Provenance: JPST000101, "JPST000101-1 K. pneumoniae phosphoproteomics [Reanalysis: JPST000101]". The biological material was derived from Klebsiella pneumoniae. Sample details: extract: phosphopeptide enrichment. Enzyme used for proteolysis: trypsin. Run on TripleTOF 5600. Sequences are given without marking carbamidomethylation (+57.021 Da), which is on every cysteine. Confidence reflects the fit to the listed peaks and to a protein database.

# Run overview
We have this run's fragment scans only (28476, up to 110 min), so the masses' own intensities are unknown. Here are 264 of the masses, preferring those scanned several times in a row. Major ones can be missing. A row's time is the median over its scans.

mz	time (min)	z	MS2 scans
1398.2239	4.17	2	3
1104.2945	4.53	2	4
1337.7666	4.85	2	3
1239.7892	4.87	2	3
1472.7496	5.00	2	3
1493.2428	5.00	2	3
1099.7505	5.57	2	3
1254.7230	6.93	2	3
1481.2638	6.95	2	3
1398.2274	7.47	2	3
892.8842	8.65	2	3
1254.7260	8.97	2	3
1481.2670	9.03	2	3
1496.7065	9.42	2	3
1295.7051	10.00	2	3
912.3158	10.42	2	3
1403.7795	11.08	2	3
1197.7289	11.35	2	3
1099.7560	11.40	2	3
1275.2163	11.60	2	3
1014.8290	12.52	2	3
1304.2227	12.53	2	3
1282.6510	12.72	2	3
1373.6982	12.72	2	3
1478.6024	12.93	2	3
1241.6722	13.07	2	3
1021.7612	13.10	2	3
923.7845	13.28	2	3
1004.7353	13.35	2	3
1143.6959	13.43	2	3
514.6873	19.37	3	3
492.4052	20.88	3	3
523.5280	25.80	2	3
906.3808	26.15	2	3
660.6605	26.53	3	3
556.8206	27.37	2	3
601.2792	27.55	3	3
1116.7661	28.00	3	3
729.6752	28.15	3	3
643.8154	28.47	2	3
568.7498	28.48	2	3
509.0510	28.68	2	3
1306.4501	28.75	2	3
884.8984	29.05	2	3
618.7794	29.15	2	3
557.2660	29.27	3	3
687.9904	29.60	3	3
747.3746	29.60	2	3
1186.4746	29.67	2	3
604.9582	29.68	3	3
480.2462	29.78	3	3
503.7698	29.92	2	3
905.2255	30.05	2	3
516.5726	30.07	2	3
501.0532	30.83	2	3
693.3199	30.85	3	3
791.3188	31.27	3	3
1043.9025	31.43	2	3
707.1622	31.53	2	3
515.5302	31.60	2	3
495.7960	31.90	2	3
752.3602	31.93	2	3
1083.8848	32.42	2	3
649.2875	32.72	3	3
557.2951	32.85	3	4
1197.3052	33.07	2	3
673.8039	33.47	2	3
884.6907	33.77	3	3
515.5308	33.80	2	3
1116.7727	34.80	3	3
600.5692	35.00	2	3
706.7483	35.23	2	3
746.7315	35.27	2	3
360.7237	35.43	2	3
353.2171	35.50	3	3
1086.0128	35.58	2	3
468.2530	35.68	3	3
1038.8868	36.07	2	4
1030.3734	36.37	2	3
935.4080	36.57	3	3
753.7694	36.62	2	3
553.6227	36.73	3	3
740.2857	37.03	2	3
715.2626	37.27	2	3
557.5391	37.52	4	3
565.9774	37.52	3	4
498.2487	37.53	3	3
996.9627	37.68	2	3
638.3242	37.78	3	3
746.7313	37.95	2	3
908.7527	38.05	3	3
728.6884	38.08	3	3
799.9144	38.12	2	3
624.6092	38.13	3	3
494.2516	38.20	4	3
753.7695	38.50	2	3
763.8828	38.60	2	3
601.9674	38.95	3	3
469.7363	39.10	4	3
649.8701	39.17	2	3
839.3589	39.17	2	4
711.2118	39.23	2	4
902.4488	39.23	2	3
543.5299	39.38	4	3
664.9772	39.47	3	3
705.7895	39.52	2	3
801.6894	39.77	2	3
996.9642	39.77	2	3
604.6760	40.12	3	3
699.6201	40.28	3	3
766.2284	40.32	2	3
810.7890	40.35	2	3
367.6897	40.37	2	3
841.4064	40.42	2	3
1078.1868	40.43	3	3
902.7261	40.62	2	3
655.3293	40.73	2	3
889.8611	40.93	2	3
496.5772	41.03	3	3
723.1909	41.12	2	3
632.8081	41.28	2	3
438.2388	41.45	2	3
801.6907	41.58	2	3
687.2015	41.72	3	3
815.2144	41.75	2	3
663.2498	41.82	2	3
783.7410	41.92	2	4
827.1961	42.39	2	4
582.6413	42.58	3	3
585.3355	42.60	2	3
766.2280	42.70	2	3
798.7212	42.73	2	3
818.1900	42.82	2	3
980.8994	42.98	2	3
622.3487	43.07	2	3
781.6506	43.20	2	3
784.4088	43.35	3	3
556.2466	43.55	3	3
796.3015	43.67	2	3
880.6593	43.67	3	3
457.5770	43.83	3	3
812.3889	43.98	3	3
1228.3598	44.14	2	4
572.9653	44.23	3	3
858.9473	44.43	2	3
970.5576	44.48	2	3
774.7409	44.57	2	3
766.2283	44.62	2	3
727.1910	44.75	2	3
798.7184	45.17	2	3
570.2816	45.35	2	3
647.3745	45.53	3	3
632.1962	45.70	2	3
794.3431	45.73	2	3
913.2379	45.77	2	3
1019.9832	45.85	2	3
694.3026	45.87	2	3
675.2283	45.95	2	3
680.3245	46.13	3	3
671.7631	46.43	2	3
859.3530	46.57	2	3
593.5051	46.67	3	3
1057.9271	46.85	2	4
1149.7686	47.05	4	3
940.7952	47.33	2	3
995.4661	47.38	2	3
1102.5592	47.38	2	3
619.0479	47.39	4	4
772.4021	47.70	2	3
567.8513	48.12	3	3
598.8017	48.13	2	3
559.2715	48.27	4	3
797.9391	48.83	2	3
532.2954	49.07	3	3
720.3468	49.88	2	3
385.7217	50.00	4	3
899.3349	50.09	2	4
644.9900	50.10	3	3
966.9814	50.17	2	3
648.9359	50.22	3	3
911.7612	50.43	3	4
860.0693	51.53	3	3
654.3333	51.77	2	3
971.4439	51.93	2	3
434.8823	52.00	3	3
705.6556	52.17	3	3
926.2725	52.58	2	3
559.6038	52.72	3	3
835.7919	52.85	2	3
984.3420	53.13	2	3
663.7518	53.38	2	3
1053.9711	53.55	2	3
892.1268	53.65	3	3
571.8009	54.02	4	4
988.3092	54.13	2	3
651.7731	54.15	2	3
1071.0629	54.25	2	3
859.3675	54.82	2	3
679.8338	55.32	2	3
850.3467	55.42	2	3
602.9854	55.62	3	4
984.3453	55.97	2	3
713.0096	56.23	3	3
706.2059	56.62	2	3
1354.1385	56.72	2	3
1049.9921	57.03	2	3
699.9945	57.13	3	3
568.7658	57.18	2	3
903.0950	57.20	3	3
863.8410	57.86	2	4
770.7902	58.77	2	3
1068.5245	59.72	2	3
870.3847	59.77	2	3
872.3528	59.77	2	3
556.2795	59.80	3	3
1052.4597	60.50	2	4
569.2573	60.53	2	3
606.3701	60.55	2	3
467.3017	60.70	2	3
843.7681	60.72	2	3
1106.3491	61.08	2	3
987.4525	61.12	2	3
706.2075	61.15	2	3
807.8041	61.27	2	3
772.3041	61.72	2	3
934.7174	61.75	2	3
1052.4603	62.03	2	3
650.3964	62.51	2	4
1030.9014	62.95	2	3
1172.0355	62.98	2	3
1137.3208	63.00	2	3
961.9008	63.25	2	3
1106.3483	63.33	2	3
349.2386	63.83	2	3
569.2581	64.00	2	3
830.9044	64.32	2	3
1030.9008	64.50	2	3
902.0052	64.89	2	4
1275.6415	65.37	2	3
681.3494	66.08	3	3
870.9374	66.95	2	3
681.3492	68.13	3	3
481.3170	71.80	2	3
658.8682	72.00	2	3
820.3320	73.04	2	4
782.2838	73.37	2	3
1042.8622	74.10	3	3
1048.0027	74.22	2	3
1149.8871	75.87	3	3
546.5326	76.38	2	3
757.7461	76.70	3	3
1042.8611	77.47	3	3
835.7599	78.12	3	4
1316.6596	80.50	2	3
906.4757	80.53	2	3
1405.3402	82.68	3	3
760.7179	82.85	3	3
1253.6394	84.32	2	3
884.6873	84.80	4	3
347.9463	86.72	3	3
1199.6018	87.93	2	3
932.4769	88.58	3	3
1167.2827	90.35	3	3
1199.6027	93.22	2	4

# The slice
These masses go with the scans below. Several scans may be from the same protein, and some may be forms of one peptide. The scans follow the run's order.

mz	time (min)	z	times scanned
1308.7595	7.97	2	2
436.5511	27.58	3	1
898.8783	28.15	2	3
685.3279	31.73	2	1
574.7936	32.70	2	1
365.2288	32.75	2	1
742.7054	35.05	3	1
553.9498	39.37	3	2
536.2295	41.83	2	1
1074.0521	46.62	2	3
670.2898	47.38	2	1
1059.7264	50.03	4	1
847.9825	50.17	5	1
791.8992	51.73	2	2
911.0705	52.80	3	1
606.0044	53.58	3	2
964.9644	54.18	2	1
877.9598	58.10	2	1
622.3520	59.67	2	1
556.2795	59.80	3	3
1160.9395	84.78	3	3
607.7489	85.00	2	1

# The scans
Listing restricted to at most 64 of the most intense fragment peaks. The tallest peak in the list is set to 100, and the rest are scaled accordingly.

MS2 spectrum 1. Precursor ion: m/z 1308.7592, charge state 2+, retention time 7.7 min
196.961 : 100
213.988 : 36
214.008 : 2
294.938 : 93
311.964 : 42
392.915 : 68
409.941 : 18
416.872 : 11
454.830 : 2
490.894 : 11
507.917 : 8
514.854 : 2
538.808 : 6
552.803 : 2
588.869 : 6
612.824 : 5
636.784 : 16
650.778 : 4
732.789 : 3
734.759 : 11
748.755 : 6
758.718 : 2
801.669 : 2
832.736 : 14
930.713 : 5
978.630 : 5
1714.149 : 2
Call: none found

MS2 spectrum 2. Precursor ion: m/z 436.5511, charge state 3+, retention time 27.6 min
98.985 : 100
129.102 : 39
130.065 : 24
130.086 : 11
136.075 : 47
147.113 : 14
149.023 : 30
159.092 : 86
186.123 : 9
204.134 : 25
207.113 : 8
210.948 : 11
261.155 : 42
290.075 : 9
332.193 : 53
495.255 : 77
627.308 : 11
Call: APKDNTWYAGGK, probability 99%
From: Outer membrane protein A (ompA, P24017)
Labelled peaks: 147.113: y1+; 204.134: y2+; 261.155: y3+; 332.193: y4+; 495.255: y5+; 627.308: b6+; 129.102: y1-H2O+; 130.086: y1-NH3+; 186.123: y2-H2O+; 136.075: Y immonium; 159.092: W immonium

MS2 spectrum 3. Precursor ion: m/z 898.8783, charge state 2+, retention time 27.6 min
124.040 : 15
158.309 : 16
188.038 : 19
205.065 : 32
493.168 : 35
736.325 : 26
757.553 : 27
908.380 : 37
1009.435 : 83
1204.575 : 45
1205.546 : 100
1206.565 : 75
Call: GM[+15.9949]GESNPVTGN[+0.9840]TCDNVK, probability 80%; else GM[+15.9949]GESNPVTGNTCDN[+0.9840]VK, probability 5%
The doubt is over which residue is modified.
From: Outer membrane protein A (ompA, P24017)
Labelled peaks (top candidate): 736.325: y6+; 908.380: y8+; 1009.435: y9+; 1205.546: y11+; 205.065: b2+

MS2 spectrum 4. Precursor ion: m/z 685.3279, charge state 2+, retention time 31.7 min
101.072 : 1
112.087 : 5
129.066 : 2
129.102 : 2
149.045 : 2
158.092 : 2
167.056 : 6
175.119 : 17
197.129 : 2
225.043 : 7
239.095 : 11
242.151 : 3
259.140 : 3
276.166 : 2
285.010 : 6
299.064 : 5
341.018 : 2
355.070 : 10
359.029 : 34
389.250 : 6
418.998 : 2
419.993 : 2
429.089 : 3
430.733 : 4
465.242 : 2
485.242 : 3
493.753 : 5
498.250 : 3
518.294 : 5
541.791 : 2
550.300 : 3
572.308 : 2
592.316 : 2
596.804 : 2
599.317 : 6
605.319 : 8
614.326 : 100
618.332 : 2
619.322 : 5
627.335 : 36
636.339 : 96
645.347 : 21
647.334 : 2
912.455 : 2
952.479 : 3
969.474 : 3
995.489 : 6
Call: GALTS[+79.9663]GREELTR, probability 95%
From: Co-chaperone DjlA N-terminal domain-containing protein (DEJEEEBI_00174, A0A7G3NR15)
Labelled peaks: 175.119: y1+; 276.166: y2+; 389.250: y3+; 518.294: y4+; 647.334: y5+; 430.733: y7++; 129.066: b2+; 242.151: b3+; 158.092: y1-NH3+; 259.140: y2-NH3+; 465.242: y8-H3PO4++; 572.308: y10-H3PO4++; 101.072: a2+; 636.339: parent-H3PO4++; 112.087: R-NH3 immonium

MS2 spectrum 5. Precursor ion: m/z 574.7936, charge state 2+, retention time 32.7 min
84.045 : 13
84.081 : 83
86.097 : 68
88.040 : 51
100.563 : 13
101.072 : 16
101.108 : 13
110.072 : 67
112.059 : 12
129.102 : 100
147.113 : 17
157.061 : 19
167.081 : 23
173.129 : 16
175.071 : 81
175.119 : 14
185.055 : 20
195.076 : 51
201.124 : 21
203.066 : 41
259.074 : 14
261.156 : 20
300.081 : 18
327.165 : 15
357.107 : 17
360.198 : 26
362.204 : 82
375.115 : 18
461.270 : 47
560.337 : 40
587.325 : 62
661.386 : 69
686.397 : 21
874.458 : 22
Call: DSDGLTVVTNK, probability 99%
From: Uncharacterized conserved protein (NCTC13635_02633, A0A3S4KD92)
Labelled peaks: 147.113: y1+; 261.156: y2+; 362.204: y3+; 461.270: y4+; 560.337: y5+; 661.386: y6+; 203.066: b2+; 375.115: b4+; 129.102: y1-H2O+; 185.055: b2-H2O+; 300.081: b3-H2O+; 357.107: b4-H2O+; 88.040: a1+; 175.071: a2+; 173.129: int. TV-CO; 201.124: int. TV; 84.081: K-NH3 immonium; 86.097: L/I immonium; 101.108: K immonium

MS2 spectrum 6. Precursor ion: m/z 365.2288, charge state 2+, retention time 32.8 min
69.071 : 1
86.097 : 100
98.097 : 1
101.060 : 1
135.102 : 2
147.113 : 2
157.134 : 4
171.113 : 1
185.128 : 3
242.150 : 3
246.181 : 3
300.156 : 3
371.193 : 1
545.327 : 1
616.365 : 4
Call: IAGLEVK, probability 85%
From: Chaperone protein DnaK (dnaK, A6T4F4)
Labelled peaks: 147.113: y1+; 246.181: y2+; 545.327: y5+; 616.365: y6+; 185.128: b2+; 242.150: b3+; 157.134: a2+; 171.113: int. GL; 300.156: int. GLE; 371.193: int. AGLE; 86.097: L/I immonium

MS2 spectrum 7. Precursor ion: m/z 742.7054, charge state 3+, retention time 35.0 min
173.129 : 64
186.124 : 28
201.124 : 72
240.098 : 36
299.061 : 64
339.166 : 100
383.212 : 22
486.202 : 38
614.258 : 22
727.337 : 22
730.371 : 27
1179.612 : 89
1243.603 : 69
Call: [-17.0265]-QQVM[+15.9949]QIAGKPSTEVTM[+15.9949]VHAR, probability 90%
From: Osmotically-inducible lipoprotein OsmE (osmE, A0A939SSG6)
Labelled peaks: 383.212: y3+; 730.371: y6+; 1243.603: y11+; 240.098: b2+; 339.166: b3+; 486.202: b4+; 614.258: b5+; 727.337: b6+; 1179.612: y11-CH4SO+; 173.129: int. VT-CO; 186.124: int. GK; 201.124: int. VT

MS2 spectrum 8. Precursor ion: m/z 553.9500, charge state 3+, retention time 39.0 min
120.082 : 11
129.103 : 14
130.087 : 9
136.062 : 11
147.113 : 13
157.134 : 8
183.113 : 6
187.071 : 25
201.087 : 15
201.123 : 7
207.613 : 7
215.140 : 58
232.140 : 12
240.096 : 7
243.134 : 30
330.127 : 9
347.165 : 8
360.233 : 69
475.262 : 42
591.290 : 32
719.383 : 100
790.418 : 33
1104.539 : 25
Call: IEEALGEQAPFN[+0.9840]GRK, probability 99%
From: Enolase (eno, A6TD53)
Labelled peaks: 147.113: y1+; 360.233: y3+; 475.262: y4+; 719.383: y6+; 790.418: y7+; 1104.539: y10+; 243.134: b2+; 129.103: y1-H2O+; 130.087: y1-NH3+; 215.140: a2+; 187.071: int. GE; 201.087: int. EA; 330.127: int. EEA; 120.082: F immonium

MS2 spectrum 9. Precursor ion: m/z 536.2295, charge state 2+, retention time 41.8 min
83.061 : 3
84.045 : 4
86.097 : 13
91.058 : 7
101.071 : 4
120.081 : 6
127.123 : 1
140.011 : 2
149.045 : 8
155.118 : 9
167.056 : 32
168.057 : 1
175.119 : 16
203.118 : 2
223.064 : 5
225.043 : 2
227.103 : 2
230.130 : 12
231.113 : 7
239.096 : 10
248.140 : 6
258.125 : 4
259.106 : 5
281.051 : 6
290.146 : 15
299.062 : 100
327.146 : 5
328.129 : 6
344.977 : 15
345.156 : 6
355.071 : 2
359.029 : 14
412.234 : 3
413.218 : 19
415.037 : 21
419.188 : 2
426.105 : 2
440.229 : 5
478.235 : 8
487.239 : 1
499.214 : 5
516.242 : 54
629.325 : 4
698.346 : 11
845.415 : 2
Call: QFS[+79.9663]IPEDR, probability 99%
From: Universal stress protein F (uspF, A0A377WHB3)
Labelled peaks: 175.119: y1+; 290.146: y2+; 419.188: y3+; 516.242: y4+; 629.325: y5+; 499.214: y4-NH3+; 698.346: y6-H3PO4+; 845.415: y7-H3PO4+; 258.125: b2-H2O+; 259.106: b2-NH3+; 345.156: b3-H3PO4+; 426.105: b3-NH3+; 101.071: a1+; 248.140: a2+; 487.239: parent-H3PO4++; 84.045: E-H2O immonium; 86.097: L/I immonium; 120.081: F immonium

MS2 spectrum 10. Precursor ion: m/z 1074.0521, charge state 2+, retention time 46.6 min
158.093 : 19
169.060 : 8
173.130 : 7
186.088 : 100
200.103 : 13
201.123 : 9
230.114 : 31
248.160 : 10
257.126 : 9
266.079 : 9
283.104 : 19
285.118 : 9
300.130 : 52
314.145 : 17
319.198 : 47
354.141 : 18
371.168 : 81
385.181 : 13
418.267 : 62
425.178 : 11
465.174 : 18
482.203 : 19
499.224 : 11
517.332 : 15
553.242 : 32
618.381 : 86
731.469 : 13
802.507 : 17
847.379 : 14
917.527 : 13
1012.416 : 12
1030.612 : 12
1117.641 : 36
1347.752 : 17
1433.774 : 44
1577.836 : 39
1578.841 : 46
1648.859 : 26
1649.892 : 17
Call: NAQDTKATQDATNAVSLASLK, probability 60%
From: Conjugal transfer protein (pilX5, G9G734), if the peptide is right
Labelled peaks: 418.267: y4+; 618.381: y6+; 186.088: b2+; 314.145: b3+; 169.060: b2-NH3+; 158.093: a2+

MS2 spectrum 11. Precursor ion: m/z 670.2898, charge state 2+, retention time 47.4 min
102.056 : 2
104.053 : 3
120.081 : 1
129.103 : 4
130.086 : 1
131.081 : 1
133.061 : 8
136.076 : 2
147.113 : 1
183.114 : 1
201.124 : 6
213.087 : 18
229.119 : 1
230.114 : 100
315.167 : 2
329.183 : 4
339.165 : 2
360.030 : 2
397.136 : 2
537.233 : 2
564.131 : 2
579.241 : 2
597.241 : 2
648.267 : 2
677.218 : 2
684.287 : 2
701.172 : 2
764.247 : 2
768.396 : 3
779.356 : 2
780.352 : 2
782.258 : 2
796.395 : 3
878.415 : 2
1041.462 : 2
Call: no peptide assigned

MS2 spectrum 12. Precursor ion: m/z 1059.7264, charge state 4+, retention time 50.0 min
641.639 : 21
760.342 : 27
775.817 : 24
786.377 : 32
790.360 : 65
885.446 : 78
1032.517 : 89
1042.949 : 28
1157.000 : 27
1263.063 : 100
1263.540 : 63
Call: VLSDSHFVFYNNTTSPDGAVQHQGDNRTGEGDGDDEQVK, probability 60%
From: Chemical-damaging agent resistance protein C (terE, A0A2U8T1Z9), if the peptide is right
Labelled peaks: 790.360: y7+; 760.342: y14++; 1042.949: y19++; 786.377: b7+; 885.446: b8+; 1032.517: b9+

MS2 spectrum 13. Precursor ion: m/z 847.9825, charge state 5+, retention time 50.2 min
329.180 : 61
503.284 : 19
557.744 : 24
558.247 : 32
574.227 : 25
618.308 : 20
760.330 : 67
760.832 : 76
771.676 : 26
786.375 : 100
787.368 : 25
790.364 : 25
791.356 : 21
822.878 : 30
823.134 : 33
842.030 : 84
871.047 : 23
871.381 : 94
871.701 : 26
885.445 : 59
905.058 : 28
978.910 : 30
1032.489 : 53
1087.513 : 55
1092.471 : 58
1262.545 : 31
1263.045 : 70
Call: VLSDSHFVFYNNTTSPDGAVQHQGDNRTGEGDGDDEQVK, probability 90%
From: Chemical-damaging agent resistance protein C (terE, A0A2U8T1Z9)
Labelled peaks: 503.284: y4+; 618.308: y5+; 790.364: y7+; 760.330: y14++; 978.910: y18++; 1092.471: y20++; 1262.545: y24++; 842.030: y24+++; 871.047: y25+++; 786.375: b7+; 885.445: b8+; 760.832: y14++ 13C; 1263.045: y24++ 13C

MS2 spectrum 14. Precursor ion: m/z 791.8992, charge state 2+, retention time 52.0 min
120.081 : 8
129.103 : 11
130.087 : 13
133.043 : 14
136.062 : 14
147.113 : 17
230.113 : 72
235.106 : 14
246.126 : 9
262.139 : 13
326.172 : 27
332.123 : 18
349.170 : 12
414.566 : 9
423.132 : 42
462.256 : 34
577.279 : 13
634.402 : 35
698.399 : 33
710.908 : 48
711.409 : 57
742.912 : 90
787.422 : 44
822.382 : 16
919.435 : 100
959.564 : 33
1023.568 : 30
Call: S[+79.9663]RM[+15.9949]ILVPIDISDK, probability 99%
From: Universal stress protein F (uspF, A0A377WHB3)
Labelled peaks: 147.113: y1+; 262.139: y2+; 349.170: y3+; 462.256: y4+; 577.279: y5+; 787.422: y7+; 129.103: y1-H2O+; 130.087: y1-NH3+; 698.399: b6-H3PO4+; 1023.568: b9-H3PO4+; 742.912: parent-H3PO4++; 326.172: int. PID

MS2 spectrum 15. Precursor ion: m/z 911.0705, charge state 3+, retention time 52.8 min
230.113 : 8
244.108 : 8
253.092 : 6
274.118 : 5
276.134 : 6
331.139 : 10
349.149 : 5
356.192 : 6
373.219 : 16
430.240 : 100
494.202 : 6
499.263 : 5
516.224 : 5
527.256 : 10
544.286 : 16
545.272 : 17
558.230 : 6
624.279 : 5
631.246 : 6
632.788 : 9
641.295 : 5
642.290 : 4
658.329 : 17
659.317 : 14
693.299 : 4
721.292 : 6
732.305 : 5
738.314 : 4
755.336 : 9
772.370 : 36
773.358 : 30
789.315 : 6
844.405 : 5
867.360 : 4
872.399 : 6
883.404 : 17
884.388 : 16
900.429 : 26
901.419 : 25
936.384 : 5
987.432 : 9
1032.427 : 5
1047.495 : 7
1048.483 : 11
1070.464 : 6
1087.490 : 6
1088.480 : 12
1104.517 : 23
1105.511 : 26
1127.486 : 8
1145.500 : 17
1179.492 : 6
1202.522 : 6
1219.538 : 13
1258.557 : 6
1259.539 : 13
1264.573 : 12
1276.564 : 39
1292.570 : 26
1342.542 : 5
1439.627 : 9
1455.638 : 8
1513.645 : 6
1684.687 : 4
Call: LGWSQYHDTGFYGN[+0.9840]GFQNNNGPTR, probability 95%
From: Outer membrane protein A (ompA, P24017)
Labelled peaks: 373.219: y3+; 430.240: y4+; 544.286: y5+; 658.329: y6+; 772.370: y7+; 900.429: y8+; 1047.495: y9+; 1104.517: y10+; 1219.538: y11+; 1276.564: y12+; 1439.627: y13+; 872.399: b7+; 987.432: b8+; 1088.480: b9+; 1145.500: b10+; 1292.570: b11+; 1455.638: b12+; 1684.687: b15+; 356.192: y3-NH3+; 527.256: y5-NH3+; 641.295: y6-NH3+; 755.336: y7-NH3+; 883.404: y8-NH3+; 1087.490: y10-NH3+; 1202.522: y11-NH3+; 1258.557: y12-H2O+; 1259.539: y12-NH3+; 1179.492: y21-NH3++; 1070.464: b9-H2O+; 1127.486: b10-H2O+; 844.405: a7+; 1264.573: a11+; 244.108: int. GW; 253.092: int. HD; 274.118: int. WS; 276.134: int. FQ; 331.139: int. GWS; 1105.511: y10+ 13C

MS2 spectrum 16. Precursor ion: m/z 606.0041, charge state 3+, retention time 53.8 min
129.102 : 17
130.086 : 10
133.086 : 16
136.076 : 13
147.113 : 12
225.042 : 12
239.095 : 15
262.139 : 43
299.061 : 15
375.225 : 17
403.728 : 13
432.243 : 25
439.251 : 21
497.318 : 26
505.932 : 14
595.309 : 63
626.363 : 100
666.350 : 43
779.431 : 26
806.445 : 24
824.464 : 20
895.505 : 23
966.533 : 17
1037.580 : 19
Call: RIINEPTAAALAYGLDK, probability 99%
From: Chaperone protein DnaK (dnaK, A6T4F4)
Labelled peaks: 147.113: y1+; 262.139: y2+; 375.225: y3+; 432.243: y4+; 595.309: y5+; 666.350: y6+; 779.431: y7+; 497.318: b4+; 626.363: b5+; 824.464: b7+; 895.505: b8+; 966.533: b9+; 1037.580: b10+; 129.102: y1-H2O+; 130.086: y1-NH3+; 806.445: b7-H2O+; 403.728: b7-H2O++; 439.251: b8-H2O++; 136.076: Y immonium

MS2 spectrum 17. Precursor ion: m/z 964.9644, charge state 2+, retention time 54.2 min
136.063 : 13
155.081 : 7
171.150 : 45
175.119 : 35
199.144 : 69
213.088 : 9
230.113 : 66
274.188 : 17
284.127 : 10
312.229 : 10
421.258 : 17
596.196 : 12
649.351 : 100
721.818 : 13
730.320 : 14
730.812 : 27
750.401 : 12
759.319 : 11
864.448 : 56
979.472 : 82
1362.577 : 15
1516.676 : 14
Call: unidentified

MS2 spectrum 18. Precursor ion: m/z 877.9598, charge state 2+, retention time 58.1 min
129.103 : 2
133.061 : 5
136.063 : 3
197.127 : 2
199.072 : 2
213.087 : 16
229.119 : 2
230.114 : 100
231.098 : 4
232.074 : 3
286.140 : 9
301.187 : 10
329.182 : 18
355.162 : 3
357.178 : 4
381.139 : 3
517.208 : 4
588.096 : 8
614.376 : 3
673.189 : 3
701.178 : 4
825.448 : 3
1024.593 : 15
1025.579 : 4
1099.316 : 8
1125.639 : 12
Call: N[+0.9840]GLACITPISALNQPGK, probability 85%
From: Succinate dehydrogenase iron-sulfur subunit (sdhB, A6T6F3)
Labelled peaks: 301.187: y3+; 1024.593: y10+; 1125.639: y11+; 286.140: b3+; 357.178: b4+; 517.208: b5+; 129.103: y1-H2O+; 329.182: a4+

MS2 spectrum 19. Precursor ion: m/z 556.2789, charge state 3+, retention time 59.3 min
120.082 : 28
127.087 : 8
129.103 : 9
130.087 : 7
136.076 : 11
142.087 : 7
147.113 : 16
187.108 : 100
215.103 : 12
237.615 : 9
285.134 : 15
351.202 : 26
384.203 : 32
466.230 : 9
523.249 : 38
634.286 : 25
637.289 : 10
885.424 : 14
Call: SVRTTCSSSPSAWIK, probability 60%
From: Asparagine--tRNA ligase (asnS_2, A0A2X3C788), if the peptide is right
Labelled peaks: 147.113: y1+; 351.202: y6++; 187.108: b2+; 129.103: y1-H2O+; 130.087: y1-NH3+; 523.249: b10-H2O++

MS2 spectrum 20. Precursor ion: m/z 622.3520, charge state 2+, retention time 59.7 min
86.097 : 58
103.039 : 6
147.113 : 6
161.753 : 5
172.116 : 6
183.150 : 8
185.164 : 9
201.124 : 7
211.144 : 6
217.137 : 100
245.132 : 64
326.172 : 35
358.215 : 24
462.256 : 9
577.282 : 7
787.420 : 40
Compared with scan 14, this peptide measures about 339.09 Da lighter. The peaks in common include scan 14's y1+, y4+, y5+ and y7+.
Call: MILVPIDISDK, probability 99%
From: Universal stress protein F (uspF, A0A377WHB3)
Labelled peaks: 147.113: y1+; 462.256: y4+; 577.282: y5+; 787.420: y7+; 245.132: b2+; 358.215: b3+; 217.137: a2+; 183.150: int. PI-CO; 201.124: int. IS; 211.144: int. PI; 326.172: int. PID; 86.097: L/I immonium

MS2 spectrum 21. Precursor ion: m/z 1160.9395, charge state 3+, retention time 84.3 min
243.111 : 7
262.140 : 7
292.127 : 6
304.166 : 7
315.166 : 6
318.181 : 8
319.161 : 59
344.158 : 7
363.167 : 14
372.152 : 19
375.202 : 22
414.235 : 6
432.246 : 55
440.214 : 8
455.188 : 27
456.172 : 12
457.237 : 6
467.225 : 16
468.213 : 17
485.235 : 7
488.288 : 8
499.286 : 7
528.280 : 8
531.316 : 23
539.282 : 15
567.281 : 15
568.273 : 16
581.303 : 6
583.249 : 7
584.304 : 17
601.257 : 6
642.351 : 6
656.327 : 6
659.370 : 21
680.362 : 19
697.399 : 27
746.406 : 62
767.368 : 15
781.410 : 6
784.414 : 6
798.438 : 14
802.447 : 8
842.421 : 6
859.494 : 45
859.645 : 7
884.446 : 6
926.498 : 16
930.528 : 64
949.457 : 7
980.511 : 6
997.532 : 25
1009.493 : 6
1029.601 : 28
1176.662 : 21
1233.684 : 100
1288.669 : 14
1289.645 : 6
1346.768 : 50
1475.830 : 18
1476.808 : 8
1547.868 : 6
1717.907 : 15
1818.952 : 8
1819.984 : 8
Call: no confident match

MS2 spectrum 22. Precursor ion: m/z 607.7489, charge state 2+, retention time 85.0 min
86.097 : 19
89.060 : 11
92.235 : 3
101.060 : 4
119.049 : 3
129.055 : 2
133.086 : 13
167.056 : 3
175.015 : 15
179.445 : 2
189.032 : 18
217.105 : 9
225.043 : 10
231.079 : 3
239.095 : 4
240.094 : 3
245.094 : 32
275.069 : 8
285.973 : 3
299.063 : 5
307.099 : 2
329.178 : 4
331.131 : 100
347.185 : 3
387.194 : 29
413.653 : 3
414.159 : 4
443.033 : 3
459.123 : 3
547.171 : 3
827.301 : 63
Call: unassigned

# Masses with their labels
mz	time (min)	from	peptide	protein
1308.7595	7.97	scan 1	unknown	-
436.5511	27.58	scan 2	APKDNTWYAGGK	ompA
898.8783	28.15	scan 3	GM[+15.9949]GESNPVTGN[+0.9840]TCDNVK (site uncertain)	ompA
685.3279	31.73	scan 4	GALTS[+79.9663]GREELTR	Co-chaperone DjlA N-terminal domain-containing protein (A0A7G3NR15)
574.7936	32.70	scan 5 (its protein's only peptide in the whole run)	DSDGLTVVTNK	Uncharacterized conserved protein (A0A3S4KD92) (rests on one peptide)
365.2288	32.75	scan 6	IAGLEVK	dnaK
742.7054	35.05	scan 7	[-17.0265]-QQVM[+15.9949]QIAGKPSTEVTM[+15.9949]VHAR	osmE
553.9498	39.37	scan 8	IEEALGEQAPFN[+0.9840]GRK	eno
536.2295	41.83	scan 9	QFS[+79.9663]IPEDR	uspF
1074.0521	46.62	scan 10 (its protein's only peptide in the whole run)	NAQDTKATQDATNAVSLASLK (uncertain)	pilX5, if the peptide is right (rests on one peptide)
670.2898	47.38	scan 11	unknown	-
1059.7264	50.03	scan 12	VLSDSHFVFYNNTTSPDGAVQHQGDNRTGEGDGDDEQVK (uncertain)	terE, if the peptide is right
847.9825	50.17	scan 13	VLSDSHFVFYNNTTSPDGAVQHQGDNRTGEGDGDDEQVK	terE
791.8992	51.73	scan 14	S[+79.9663]RM[+15.9949]ILVPIDISDK	uspF
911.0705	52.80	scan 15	LGWSQYHDTGFYGN[+0.9840]GFQNNNGPTR	ompA
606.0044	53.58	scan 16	RIINEPTAAALAYGLDK	dnaK
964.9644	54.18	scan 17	unknown	-
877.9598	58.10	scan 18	N[+0.9840]GLACITPISALNQPGK	sdhB
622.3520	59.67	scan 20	MILVPIDISDK	uspF
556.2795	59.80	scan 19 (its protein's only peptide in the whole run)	SVRTTCSSSPSAWIK (uncertain)	Asparagine--tRNA ligase (A0A2X3C788), if the peptide is right (rests on one peptide)
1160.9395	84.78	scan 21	unknown	-
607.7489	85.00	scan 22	unknown	-

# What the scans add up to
- Scans 2, 3 and 15: 3 peptides of Outer membrane protein A (ompA, P24017). These scans cover residues 10-45 and 297-313 of its 344 residues.
- Scans 6 and 16: 2 peptides of Chaperone protein DnaK (dnaK, A6T4F4). These scans cover residues 160-183 of its 638 residues.
- Scans 9, 14 and 20: 3 peptides of Universal stress protein F (uspF, A0A377WHB3). These scans cover residues 2-14 and 78-85 of its 212 residues.